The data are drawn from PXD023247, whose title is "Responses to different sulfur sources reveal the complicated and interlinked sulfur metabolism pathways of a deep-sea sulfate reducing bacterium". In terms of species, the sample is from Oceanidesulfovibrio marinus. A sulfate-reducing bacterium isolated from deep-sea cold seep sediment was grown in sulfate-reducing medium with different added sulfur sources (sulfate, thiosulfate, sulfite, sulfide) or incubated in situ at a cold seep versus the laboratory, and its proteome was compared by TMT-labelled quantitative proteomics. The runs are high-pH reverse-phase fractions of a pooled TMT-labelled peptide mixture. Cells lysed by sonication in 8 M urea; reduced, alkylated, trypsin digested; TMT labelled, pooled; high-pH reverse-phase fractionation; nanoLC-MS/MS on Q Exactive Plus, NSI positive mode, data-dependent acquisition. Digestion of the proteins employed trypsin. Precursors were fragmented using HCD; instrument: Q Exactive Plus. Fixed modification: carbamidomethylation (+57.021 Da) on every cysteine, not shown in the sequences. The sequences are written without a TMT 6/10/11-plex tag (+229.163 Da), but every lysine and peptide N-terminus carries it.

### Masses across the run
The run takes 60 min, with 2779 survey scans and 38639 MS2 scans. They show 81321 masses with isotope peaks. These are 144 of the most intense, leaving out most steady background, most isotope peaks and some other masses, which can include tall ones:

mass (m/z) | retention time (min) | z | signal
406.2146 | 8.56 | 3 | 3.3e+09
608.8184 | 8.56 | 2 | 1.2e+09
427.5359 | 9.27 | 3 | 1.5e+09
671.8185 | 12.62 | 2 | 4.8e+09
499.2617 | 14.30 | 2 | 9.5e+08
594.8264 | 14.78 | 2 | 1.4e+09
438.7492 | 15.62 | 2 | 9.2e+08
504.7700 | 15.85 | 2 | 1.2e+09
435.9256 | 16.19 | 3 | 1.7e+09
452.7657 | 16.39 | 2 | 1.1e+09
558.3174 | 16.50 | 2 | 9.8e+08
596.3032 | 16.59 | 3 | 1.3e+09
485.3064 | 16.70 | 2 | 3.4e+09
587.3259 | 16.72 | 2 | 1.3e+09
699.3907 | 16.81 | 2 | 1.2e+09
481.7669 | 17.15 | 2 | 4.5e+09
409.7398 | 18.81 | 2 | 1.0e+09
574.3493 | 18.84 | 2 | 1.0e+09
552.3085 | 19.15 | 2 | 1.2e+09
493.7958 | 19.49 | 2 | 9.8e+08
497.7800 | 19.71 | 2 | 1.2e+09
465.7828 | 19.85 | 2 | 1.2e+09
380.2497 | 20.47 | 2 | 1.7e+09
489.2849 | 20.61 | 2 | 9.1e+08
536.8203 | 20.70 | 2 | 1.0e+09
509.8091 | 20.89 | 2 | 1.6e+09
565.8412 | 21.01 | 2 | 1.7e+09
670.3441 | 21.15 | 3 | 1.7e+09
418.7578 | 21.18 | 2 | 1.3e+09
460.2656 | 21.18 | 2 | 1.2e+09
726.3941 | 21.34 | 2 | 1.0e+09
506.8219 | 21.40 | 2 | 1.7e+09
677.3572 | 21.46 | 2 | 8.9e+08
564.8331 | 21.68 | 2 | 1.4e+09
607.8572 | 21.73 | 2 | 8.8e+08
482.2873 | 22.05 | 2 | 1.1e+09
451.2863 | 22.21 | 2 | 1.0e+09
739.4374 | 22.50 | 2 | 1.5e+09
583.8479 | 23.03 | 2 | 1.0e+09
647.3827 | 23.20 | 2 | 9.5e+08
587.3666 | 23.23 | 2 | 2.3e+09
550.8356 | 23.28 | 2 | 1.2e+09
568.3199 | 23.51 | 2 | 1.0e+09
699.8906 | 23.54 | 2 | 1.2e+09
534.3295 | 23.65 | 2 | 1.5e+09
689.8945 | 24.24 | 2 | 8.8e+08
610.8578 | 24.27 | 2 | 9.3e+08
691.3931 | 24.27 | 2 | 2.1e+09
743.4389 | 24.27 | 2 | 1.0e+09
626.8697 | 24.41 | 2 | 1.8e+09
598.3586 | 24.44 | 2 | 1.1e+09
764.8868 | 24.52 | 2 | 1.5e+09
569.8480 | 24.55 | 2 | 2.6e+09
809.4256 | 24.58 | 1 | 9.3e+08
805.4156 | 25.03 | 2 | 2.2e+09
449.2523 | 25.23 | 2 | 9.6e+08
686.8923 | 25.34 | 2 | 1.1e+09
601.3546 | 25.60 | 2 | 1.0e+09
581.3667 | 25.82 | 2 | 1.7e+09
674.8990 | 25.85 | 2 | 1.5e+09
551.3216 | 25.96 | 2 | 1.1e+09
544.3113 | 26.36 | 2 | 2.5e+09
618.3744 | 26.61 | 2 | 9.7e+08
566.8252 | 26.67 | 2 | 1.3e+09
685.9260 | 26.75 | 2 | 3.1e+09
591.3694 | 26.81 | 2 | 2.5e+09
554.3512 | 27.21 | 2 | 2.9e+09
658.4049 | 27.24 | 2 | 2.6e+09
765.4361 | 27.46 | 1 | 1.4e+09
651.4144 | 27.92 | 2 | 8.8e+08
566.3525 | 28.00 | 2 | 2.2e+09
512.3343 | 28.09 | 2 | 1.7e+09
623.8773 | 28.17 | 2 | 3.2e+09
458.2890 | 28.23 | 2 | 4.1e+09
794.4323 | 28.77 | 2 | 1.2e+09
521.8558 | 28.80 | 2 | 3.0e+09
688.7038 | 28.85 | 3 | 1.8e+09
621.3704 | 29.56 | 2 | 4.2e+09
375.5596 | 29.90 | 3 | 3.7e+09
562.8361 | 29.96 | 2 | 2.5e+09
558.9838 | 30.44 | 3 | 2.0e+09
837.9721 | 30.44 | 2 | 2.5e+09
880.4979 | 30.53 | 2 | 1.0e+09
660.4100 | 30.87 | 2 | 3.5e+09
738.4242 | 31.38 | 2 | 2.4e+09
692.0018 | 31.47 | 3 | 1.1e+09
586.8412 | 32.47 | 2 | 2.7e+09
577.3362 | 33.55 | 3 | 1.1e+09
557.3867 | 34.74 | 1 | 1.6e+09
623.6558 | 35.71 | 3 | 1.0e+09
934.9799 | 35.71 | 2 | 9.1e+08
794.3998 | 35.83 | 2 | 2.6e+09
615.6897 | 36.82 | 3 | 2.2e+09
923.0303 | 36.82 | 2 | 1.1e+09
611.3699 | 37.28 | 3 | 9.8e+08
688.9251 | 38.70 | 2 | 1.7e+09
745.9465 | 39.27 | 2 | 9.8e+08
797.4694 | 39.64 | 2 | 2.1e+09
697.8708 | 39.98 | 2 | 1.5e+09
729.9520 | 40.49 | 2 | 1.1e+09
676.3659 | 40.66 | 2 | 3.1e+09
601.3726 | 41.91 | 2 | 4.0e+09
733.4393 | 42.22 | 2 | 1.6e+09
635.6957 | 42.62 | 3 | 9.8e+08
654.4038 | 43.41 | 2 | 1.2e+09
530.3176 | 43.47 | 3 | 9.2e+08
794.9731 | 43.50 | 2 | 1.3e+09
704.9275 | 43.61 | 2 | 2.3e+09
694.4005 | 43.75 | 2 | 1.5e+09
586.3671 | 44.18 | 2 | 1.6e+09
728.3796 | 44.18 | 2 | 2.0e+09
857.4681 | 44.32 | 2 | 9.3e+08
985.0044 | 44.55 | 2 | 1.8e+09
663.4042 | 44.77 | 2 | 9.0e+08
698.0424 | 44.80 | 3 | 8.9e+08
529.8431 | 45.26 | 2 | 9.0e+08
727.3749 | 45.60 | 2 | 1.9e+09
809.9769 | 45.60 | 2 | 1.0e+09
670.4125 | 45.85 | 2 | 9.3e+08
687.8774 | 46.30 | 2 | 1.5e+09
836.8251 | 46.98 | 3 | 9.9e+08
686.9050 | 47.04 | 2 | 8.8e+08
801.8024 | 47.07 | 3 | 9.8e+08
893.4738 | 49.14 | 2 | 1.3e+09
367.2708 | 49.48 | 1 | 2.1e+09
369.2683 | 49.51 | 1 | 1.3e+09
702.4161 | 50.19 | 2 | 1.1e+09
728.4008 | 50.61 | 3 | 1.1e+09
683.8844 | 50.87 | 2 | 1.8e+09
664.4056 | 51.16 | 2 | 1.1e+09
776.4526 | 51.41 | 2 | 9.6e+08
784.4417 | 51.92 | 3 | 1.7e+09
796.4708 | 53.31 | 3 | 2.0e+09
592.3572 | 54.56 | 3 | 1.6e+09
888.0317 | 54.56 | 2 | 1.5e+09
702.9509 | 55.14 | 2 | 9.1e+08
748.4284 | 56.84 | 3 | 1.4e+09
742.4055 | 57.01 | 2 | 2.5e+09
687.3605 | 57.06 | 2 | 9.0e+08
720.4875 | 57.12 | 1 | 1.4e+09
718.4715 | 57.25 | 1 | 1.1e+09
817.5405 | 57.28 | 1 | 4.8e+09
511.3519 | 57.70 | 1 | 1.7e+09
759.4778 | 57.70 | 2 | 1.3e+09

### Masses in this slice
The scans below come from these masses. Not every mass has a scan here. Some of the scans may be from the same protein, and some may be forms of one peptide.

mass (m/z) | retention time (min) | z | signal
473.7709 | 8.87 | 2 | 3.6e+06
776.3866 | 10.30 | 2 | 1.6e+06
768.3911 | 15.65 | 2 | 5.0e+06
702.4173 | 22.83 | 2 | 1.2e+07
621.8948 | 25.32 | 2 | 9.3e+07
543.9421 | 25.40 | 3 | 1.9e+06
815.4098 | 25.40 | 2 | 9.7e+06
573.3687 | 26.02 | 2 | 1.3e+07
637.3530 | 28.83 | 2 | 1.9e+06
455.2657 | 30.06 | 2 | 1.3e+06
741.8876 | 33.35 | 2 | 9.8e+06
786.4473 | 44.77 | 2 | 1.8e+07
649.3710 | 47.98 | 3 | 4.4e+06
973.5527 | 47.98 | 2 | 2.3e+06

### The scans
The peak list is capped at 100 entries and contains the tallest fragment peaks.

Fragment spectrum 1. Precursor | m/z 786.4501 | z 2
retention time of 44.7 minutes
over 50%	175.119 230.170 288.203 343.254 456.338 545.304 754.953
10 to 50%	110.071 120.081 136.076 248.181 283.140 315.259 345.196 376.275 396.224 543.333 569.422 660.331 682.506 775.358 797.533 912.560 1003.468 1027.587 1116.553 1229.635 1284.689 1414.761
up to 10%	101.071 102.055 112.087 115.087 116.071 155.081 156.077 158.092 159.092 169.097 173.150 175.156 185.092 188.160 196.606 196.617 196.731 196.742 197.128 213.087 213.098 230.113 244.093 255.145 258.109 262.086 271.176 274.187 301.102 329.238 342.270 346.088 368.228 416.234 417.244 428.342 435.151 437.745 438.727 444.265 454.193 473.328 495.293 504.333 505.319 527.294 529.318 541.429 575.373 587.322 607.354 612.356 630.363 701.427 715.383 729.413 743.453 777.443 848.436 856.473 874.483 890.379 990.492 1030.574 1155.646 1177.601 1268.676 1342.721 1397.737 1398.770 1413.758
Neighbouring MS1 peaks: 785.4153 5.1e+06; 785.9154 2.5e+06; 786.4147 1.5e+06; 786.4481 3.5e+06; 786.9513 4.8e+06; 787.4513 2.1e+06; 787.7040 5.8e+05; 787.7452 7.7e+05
Ions assigned: y(1)+ 175.119, y(2)+ 288.203, y(3)+ 417.244, y(4)+ 545.304, y(5)+ 660.331, y(6)+ 775.358, y(7)+ 890.379, y(8)+ 1003.468, y(9)+ 1116.553, y(10)+ 1229.635, b(1)+ 343.254, b(2)+ 456.338, b(3)+ 569.422, b(4)+ 682.506, b(5)+ 797.533, b(6)+ 912.560, b(7)+ 1027.587, b(8)+ 1155.646, b(9)+ 1284.689, y(1)-NH3+ 158.092, y(2)-NH3+ 271.176, y(4)-H2O+ 527.294, a(1)+ 315.259, a(2)+ 428.342, a(3)+ 541.429, prec-H2O++ 777.443, internal QE-CO 230.113, internal DQ 244.093, internal QE 258.109, internal DDD 346.088, imm Q 101.071, imm E 102.055, imm R-NH3 112.087, intact tag 230.170
Peptide call: ILIIDDDQEIR, probability 99%
Protein: Response regulator (DQK91_07420, A0A6P1ZIW8)

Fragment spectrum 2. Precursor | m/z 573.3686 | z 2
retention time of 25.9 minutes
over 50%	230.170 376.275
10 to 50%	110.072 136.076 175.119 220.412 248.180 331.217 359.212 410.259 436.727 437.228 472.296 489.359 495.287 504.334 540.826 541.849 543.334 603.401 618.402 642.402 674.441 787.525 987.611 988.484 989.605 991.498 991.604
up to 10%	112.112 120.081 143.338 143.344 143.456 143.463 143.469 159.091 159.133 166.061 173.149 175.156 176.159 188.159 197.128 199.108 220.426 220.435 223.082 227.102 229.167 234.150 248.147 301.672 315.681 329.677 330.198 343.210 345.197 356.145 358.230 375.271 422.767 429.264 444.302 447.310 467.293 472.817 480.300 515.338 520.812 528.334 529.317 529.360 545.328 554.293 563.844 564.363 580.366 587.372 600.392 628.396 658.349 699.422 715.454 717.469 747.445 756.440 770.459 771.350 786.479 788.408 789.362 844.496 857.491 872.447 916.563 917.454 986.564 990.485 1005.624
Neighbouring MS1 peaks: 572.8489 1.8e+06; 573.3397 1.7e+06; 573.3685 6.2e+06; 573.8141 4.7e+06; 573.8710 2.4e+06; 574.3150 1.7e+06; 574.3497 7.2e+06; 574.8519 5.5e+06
Ions assigned: y(1)+ 376.275, y(2)+ 447.310, y(3)+ 504.334, y(4)+ 603.401, y(5)+ 674.441, y(6)+ 787.525, b(1)+ 359.212, b(2)+ 472.296, b(3)+ 543.334, b(4)+ 642.402, b(5)+ 699.422, b(6)+ 770.459, a(1)+ 331.217, a(2)+ 444.302, a(3)+ 515.338, prec-H2O++ 564.363, intact tag 230.170
Peptide call: ELAVGAK, probability 99%
Protein: Valine--tRNA ligase (valS, A0ABX6NJ08)
Likely also present: EIGVQTIR (2+), giving y(1)+ 175.119, b(3)+ 529.317, b(5)+ 756.440, y(7)+ 786.479, b(6)+ 857.491

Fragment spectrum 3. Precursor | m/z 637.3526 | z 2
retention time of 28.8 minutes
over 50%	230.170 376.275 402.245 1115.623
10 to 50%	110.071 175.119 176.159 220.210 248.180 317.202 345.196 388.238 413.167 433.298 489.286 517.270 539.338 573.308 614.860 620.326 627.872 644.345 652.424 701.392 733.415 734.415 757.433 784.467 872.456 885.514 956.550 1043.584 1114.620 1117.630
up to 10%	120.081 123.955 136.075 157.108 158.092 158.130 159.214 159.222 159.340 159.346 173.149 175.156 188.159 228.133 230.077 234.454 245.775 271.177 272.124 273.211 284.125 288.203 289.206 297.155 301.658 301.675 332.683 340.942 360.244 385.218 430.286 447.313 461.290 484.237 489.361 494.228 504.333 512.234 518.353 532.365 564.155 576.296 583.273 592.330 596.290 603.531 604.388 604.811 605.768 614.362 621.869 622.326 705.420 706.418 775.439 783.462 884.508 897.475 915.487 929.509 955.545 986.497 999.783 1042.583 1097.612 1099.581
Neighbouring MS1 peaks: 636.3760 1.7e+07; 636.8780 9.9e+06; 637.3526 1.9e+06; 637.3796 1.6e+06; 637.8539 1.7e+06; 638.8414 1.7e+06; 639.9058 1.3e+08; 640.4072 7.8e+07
Ions assigned: y(1)+ 175.119, y(2)+ 288.203, y(3)+ 402.245, y(4)+ 517.270, y(6)+ 701.392, y(8)+ 929.509, b(1)+ 345.196, b(3)+ 573.308, b(4)+ 644.345, b(5)+ 757.433, b(6)+ 872.456, b(7)+ 986.497, b(8)+ 1099.581, y(1)-H2O+ 157.108, y(1)-NH3+ 158.092, y(2)-NH3+ 271.177, y(3)-NH3+ 385.218, a(1)+ 317.202, a(2)+ 430.286, intact tag 230.170
Peptide call: DLDAIN[Deamidated]NIR, probability 99%
Protein: MotA/TolQ/ExbB proton channel domain-containing protein (DQK91_03995, A0A6P1ZJE6)

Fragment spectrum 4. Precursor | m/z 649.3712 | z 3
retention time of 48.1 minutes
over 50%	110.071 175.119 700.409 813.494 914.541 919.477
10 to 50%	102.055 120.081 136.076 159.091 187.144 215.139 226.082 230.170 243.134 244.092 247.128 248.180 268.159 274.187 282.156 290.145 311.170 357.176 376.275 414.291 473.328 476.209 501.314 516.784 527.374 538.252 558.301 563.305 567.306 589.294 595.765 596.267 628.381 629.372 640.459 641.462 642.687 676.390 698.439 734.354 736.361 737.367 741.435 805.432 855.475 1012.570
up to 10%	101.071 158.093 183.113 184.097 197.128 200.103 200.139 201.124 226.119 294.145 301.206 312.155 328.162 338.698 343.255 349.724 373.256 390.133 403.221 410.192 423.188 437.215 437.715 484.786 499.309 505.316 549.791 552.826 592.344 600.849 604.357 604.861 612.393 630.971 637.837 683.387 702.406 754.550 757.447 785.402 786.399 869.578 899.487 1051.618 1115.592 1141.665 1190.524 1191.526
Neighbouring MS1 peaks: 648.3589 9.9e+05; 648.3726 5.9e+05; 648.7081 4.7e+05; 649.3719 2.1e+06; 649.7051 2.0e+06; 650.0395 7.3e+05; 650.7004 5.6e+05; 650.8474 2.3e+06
Ions assigned: y(1)+ 175.119, y(2)+ 274.187, y(3)+ 373.256, y(4)+ 501.314, y(5)+ 629.372, y(6)+ 700.409, y(7)+ 813.494, y(8)+ 914.541, y(10)+ 1141.665, b(3)+ 563.305, b(4)+ 676.390, b(5)+ 805.432, b(6)+ 919.477, y(1)-NH3+ 158.093, y(6)-NH3+ 683.387, b(3)-CH4SO+ 499.309, b(4)-CH4SO+ 612.393, b(5)-CH4SO+ 741.435, b(6)-CH4SO+ 855.475, b(8)-H2O+ 1115.592, internal AQQ 328.162, internal LEN 357.176, imm Q 101.071, imm E 102.055, intact tag 230.170
Peptide call: M[Oxidation]SVLENLTIAQQVVR, probability 99%
Protein: Amino acid ABC transporter ATP-binding protein (DQK91_19220, A0A6P1ZD02)

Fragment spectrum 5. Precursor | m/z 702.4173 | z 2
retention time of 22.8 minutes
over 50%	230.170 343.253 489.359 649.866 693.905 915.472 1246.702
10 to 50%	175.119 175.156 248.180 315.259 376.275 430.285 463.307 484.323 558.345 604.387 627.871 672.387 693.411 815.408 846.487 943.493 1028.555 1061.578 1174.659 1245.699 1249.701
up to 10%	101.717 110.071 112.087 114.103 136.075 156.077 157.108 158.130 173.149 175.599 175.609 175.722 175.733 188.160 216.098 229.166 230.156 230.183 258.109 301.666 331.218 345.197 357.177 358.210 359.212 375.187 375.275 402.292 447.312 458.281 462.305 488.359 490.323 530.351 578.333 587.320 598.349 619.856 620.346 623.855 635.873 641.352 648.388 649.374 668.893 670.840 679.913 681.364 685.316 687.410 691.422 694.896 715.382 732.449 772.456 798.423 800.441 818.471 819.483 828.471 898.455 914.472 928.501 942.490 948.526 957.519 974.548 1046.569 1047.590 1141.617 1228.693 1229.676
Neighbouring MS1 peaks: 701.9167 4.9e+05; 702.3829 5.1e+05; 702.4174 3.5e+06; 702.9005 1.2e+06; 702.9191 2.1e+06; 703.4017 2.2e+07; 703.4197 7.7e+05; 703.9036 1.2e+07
Ions assigned: y(1)+ 376.275, y(2)+ 489.359, y(3)+ 604.387, y(4)+ 732.449, y(5)+ 846.487, y(6)+ 974.548, y(7)+ 1061.578, b(1)+ 343.253, b(2)+ 430.285, b(3)+ 558.345, b(4)+ 672.387, b(5)+ 800.441, b(6)+ 915.472, b(7)+ 1028.555, y(4)-NH3++ 358.210, y(5)-H2O+ 828.471, y(6)-NH3+ 957.519, a(1)+ 315.259, a(2)+ 402.292, a(3)+ 530.351, prec-H2O++ 693.411, prec-NH3++ 693.905, internal SQ 216.098, internal QDL 357.177, intact tag 230.170
Peptide call: LSQNQDLK, probability 99%
Protein: Response regulator (DQK91_07420, A0A6P1ZIW8)

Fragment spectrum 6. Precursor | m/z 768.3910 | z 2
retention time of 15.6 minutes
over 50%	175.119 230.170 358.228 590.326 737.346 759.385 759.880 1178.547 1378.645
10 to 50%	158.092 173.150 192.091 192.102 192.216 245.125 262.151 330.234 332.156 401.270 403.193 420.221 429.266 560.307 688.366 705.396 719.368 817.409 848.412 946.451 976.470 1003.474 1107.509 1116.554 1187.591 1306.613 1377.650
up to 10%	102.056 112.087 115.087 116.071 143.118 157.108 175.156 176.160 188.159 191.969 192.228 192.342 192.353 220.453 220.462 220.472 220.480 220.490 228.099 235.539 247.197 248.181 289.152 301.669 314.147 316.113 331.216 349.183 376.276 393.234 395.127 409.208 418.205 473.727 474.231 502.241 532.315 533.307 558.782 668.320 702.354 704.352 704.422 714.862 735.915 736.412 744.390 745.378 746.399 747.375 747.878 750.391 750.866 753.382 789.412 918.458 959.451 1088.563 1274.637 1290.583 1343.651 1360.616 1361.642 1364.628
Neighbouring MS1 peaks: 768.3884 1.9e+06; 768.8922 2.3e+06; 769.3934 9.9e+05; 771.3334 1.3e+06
Ions assigned: y(1)+ 175.119, y(2)+ 262.151, y(3)+ 349.183, y(4)+ 420.221, y(5)+ 533.307, y(6)+ 590.326, y(7)+ 719.368, y(8)+ 848.412, y(9)+ 976.470, y(10)+ 1107.509, y(11)+ 1178.547, b(1)+ 358.228, b(2)+ 429.266, b(3)+ 560.307, b(4)+ 688.366, b(5)+ 817.409, b(6)+ 946.451, b(7)+ 1003.474, b(8)+ 1116.554, b(9)+ 1187.591, y(1)-H2O+ 157.108, y(1)-NH3+ 158.092, y(2)-NH3+ 245.125, y(3)-NH3+ 332.156, y(4)-NH3+ 403.193, y(9)-NH3+ 959.451, b(11)-H2O+ 1343.651, a(1)+ 330.234, a(2)+ 401.270, a(3)+ 532.315, a(5)+ 789.412, a(6)+ 918.458, a(8)+ 1088.563, prec-H2O++ 759.385, prec-NH3++ 759.880, internal EEG 316.113, imm E 102.056, imm R-NH3 112.087, intact tag 230.170
Peptide call: QAMQEEGIASSR, probability 99%
Protein: MotA/TolQ/ExbB proton channel domain-containing protein (DQK91_03995, A0A6P1ZJE6)

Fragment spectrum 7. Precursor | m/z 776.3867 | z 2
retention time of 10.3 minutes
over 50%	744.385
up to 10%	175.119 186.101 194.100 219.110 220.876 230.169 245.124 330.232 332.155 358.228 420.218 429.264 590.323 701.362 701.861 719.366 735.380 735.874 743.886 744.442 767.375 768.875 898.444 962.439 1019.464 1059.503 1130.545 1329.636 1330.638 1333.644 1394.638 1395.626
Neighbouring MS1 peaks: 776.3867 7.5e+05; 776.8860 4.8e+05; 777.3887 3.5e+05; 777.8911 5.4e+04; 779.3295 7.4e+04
Compared with scan 6, this peptide measures about 15.99 Da heavier. Shared peaks include that scan's b(1)+, b(2)+, y(1)+, y(4)+, y(6)+ and y(7)+. Shifted by that mass: that scan's b(6)+ to 962.439, b(7)+ to 1019.464.
Ions assigned: y(1)+ 175.119, y(4)+ 420.218, y(6)+ 590.323, y(7)+ 719.366, b(1)+ 358.228, b(2)+ 429.264, b(6)+ 962.439, b(7)+ 1019.464, y(2)-NH3+ 245.124, y(3)-NH3+ 332.155, y(10)-CH4SO+ 1059.503, y(11)-CH4SO+ 1130.545, b(6)-CH4SO+ 898.444, a(1)+ 330.232, prec-CH4SO++ 744.385, prec-H2O++ 767.375, intact tag 230.169
Peptide call: QAM[Oxidation]QEEGIASSR, probability 99%
Protein: MotA/TolQ/ExbB proton channel domain-containing protein (DQK91_03995, A0A6P1ZJE6)

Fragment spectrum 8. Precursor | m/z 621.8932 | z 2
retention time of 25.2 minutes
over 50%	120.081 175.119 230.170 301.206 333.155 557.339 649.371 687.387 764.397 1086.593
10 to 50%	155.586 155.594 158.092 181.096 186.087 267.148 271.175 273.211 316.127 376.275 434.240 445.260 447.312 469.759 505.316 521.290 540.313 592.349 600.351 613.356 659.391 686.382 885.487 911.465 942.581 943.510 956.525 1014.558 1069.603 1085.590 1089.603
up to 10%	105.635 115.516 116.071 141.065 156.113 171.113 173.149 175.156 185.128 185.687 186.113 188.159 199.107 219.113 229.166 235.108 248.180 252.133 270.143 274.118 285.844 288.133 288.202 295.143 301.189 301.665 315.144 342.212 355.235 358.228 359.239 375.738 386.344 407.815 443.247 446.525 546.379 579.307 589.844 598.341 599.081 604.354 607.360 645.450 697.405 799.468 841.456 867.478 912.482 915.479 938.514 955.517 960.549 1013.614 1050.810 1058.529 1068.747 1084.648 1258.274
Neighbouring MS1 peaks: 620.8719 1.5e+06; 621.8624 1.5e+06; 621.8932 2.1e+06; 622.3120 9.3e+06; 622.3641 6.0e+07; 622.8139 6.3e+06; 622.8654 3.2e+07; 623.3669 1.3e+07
Ions assigned: y(1)+ 376.275, y(2)+ 447.312, y(3)+ 546.379, y(4)+ 645.450, y(7)+ 942.581, b(1)+ 301.206, b(4)+ 598.341, b(5)+ 697.405, a(1)+ 273.211, intact tag 230.170
Peptide call: APAEVVAK, probability 90%
Protein: Valine--tRNA ligase (valS, A0ABX6NJ08)
Likely also present: AGSLEPTAIR (2+), giving y(1)+ 175.119, y(2)+ 288.202, b(2)+ 358.228, y(3)+ 359.239, b(3)+ 445.260, y(5)+ 557.339, y(6)+ 686.382, b(5)+ 687.387, y(7)+ 799.468, b(7)+ 885.487, b(8)+ 956.525, b(9)+ 1069.603

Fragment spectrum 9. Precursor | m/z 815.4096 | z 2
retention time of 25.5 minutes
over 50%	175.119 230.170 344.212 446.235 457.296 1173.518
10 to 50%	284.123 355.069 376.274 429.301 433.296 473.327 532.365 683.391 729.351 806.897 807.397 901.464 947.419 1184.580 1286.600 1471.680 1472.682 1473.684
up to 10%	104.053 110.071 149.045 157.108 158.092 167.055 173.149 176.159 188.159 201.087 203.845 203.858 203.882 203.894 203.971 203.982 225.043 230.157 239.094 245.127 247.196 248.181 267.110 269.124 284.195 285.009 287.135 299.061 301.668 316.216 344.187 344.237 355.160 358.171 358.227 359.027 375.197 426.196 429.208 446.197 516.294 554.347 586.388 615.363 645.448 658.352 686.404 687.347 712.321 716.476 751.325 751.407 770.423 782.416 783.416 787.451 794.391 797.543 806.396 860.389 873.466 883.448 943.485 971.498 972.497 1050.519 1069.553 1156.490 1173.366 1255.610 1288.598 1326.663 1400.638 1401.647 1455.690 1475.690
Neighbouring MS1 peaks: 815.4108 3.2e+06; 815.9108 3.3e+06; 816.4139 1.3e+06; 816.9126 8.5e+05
Ions assigned: y(1)+ 175.119, y(3)+ 375.197, y(4)+ 446.235, y(7)+ 729.351, y(8)+ 860.389, y(9)+ 947.419, y(11)+ 1173.518, y(12)+ 1286.600, b(1)+ 344.212, b(2)+ 457.296, b(3)+ 554.347, b(4)+ 683.391, b(5)+ 770.423, b(6)+ 901.464, b(8)+ 1069.553, b(9)+ 1184.580, b(10)+ 1255.610, b(11)+ 1326.663, b(12)+ 1455.690, y(1)-H2O+ 157.108, y(1)-NH3+ 158.092, y(2)-NH3+ 287.135, y(3)-NH3+ 358.171, y(4)-NH3+ 429.208, y(7)-NH3+ 712.321, y(11)-NH3+ 1156.490, b(6)-H2O+ 883.448, a(1)+ 316.216, a(2)+ 429.301, a(6)+ 873.466, prec-H2O++ 806.396, prec-NH3++ 806.897, internal AE 201.087, internal PAD 284.123, internal PADA 355.160, internal PADAA 426.196, imm M 104.053, intact tag 230.170, prec-NH3++ isotope 807.397
Peptide call: NLPESMPADAAER, probability 99%
Protein: Valine--tRNA ligase (valS, A0ABX6NJ08)

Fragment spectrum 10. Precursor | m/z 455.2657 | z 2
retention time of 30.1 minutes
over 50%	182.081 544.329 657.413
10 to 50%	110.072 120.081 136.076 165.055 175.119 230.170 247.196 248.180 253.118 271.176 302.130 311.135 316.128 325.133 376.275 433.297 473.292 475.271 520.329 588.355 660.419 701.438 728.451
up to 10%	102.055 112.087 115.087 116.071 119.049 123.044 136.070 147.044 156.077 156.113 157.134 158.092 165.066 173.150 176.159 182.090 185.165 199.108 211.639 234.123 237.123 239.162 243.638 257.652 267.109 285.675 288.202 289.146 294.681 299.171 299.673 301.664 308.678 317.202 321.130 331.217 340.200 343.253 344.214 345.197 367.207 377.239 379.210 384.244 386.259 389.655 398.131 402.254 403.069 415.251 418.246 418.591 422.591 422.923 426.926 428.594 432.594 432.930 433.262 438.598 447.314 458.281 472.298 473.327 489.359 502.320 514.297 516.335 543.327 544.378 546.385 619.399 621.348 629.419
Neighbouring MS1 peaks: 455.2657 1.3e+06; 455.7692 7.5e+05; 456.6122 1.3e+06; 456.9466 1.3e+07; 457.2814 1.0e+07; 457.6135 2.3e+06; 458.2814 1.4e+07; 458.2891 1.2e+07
Ions assigned: no assignments
Peptide call: no reliable match

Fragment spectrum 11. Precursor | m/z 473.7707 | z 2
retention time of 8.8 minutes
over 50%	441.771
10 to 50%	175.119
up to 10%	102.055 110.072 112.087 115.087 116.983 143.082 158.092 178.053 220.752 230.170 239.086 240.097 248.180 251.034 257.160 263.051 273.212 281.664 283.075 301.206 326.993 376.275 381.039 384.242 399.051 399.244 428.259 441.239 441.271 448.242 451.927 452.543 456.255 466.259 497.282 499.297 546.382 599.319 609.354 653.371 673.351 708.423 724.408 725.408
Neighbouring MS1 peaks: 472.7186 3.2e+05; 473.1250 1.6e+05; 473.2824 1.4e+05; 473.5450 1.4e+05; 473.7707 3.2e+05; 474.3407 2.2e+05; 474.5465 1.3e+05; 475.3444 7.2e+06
Ions assigned: no assignments
Peptide call: no reliable match

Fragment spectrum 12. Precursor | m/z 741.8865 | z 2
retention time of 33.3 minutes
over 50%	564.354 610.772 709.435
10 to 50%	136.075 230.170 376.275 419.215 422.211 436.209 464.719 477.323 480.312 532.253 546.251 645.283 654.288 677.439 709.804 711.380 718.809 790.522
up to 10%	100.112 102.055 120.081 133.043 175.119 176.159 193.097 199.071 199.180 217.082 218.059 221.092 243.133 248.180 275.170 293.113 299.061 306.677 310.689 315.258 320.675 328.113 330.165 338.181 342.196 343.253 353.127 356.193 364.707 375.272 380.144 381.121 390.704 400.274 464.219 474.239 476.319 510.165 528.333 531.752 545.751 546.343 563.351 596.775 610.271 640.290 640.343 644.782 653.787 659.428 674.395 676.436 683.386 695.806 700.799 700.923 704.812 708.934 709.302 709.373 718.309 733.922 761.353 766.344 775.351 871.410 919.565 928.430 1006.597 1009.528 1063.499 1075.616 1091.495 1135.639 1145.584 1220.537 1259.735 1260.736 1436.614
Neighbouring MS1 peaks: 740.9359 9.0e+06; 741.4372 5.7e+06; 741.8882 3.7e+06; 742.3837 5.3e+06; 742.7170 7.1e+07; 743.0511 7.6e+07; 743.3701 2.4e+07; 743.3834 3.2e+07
Ions assigned: y(1)+ 175.119, y(2)+ 338.181, y(9)+ 1009.528, b(2)+ 474.239, b(9)+ 1145.584, imm E 102.055, imm Y 136.075, intact tag 230.170
Peptide call: EDVASALTEYR, probability 90%
Protein: Valine--tRNA ligase (valS, A0ABX6NJ08)
Likely also present: IHCACGYESELLSTK (3+), giving y(1)+ 376.275, y(2)+ 477.323, b(2)+ 480.312, y(3)+ 564.354, b(3)+ 640.343, y(4)+ 677.439, b(4)+ 711.380, y(5)+ 790.522, b(5)+ 871.410, y(6)+ 919.565, b(6)+ 928.430, y(7)+ 1006.597, b(7)+ 1091.495, y(8)+ 1135.639, b(8)+ 1220.537, b(10)+ 1436.614

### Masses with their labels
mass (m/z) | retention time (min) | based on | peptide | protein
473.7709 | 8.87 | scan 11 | unknown | -
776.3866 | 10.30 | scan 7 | QAM[Oxidation]QEEGIASSR | MotA/TolQ/ExbB proton channel domain-containing protein (A0A6P1ZJE6)
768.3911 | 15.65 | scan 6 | QAMQEEGIASSR | MotA/TolQ/ExbB proton channel domain-containing protein (A0A6P1ZJE6)
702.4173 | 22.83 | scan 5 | LSQNQDLK | Response regulator (A0A6P1ZIW8)
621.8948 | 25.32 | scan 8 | APAEVVAK | valS
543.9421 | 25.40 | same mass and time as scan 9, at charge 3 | NLPESMPADAAER | valS
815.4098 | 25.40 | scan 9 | NLPESMPADAAER | valS
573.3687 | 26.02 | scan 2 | ELAVGAK | valS
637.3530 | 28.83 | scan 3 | DLDAIN[Deamidated]NIR | MotA/TolQ/ExbB proton channel domain-containing protein (A0A6P1ZJE6)
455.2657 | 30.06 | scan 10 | unknown | -
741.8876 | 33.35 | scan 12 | EDVASALTEYR | valS
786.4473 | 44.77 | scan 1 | ILIIDDDQEIR | Response regulator (A0A6P1ZIW8)
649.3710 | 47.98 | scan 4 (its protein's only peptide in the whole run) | M[Oxidation]SVLENLTIAQQVVR | Amino acid ABC transporter ATP-binding protein (A0A6P1ZD02) (rests on one peptide)
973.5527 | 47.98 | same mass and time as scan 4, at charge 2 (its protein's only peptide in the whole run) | M[Oxidation]SVLENLTIAQQVVR | Amino acid ABC transporter ATP-binding protein (A0A6P1ZD02) (rests on one peptide)

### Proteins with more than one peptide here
- Scans 1 and 5: 2 peptides of Response regulator (DQK91_07420, A0A6P1ZIW8). These scans cover residues 5-15 and 68-75 of its 117 residues.
- Scans 2, 8, 9 and 12: 4 peptides of Valine--tRNA ligase (valS, A0ABX6NJ08). These scans cover residues 597-609, 631-641, 844-850 and 861-868 of its 896 residues.
- Scans 3, 6 and 7: 2 peptides of MotA/TolQ/ExbB proton channel domain-containing protein (DQK91_03995, A0A6P1ZJE6). These scans cover residues 52-60 and 111-122 of its 251 residues.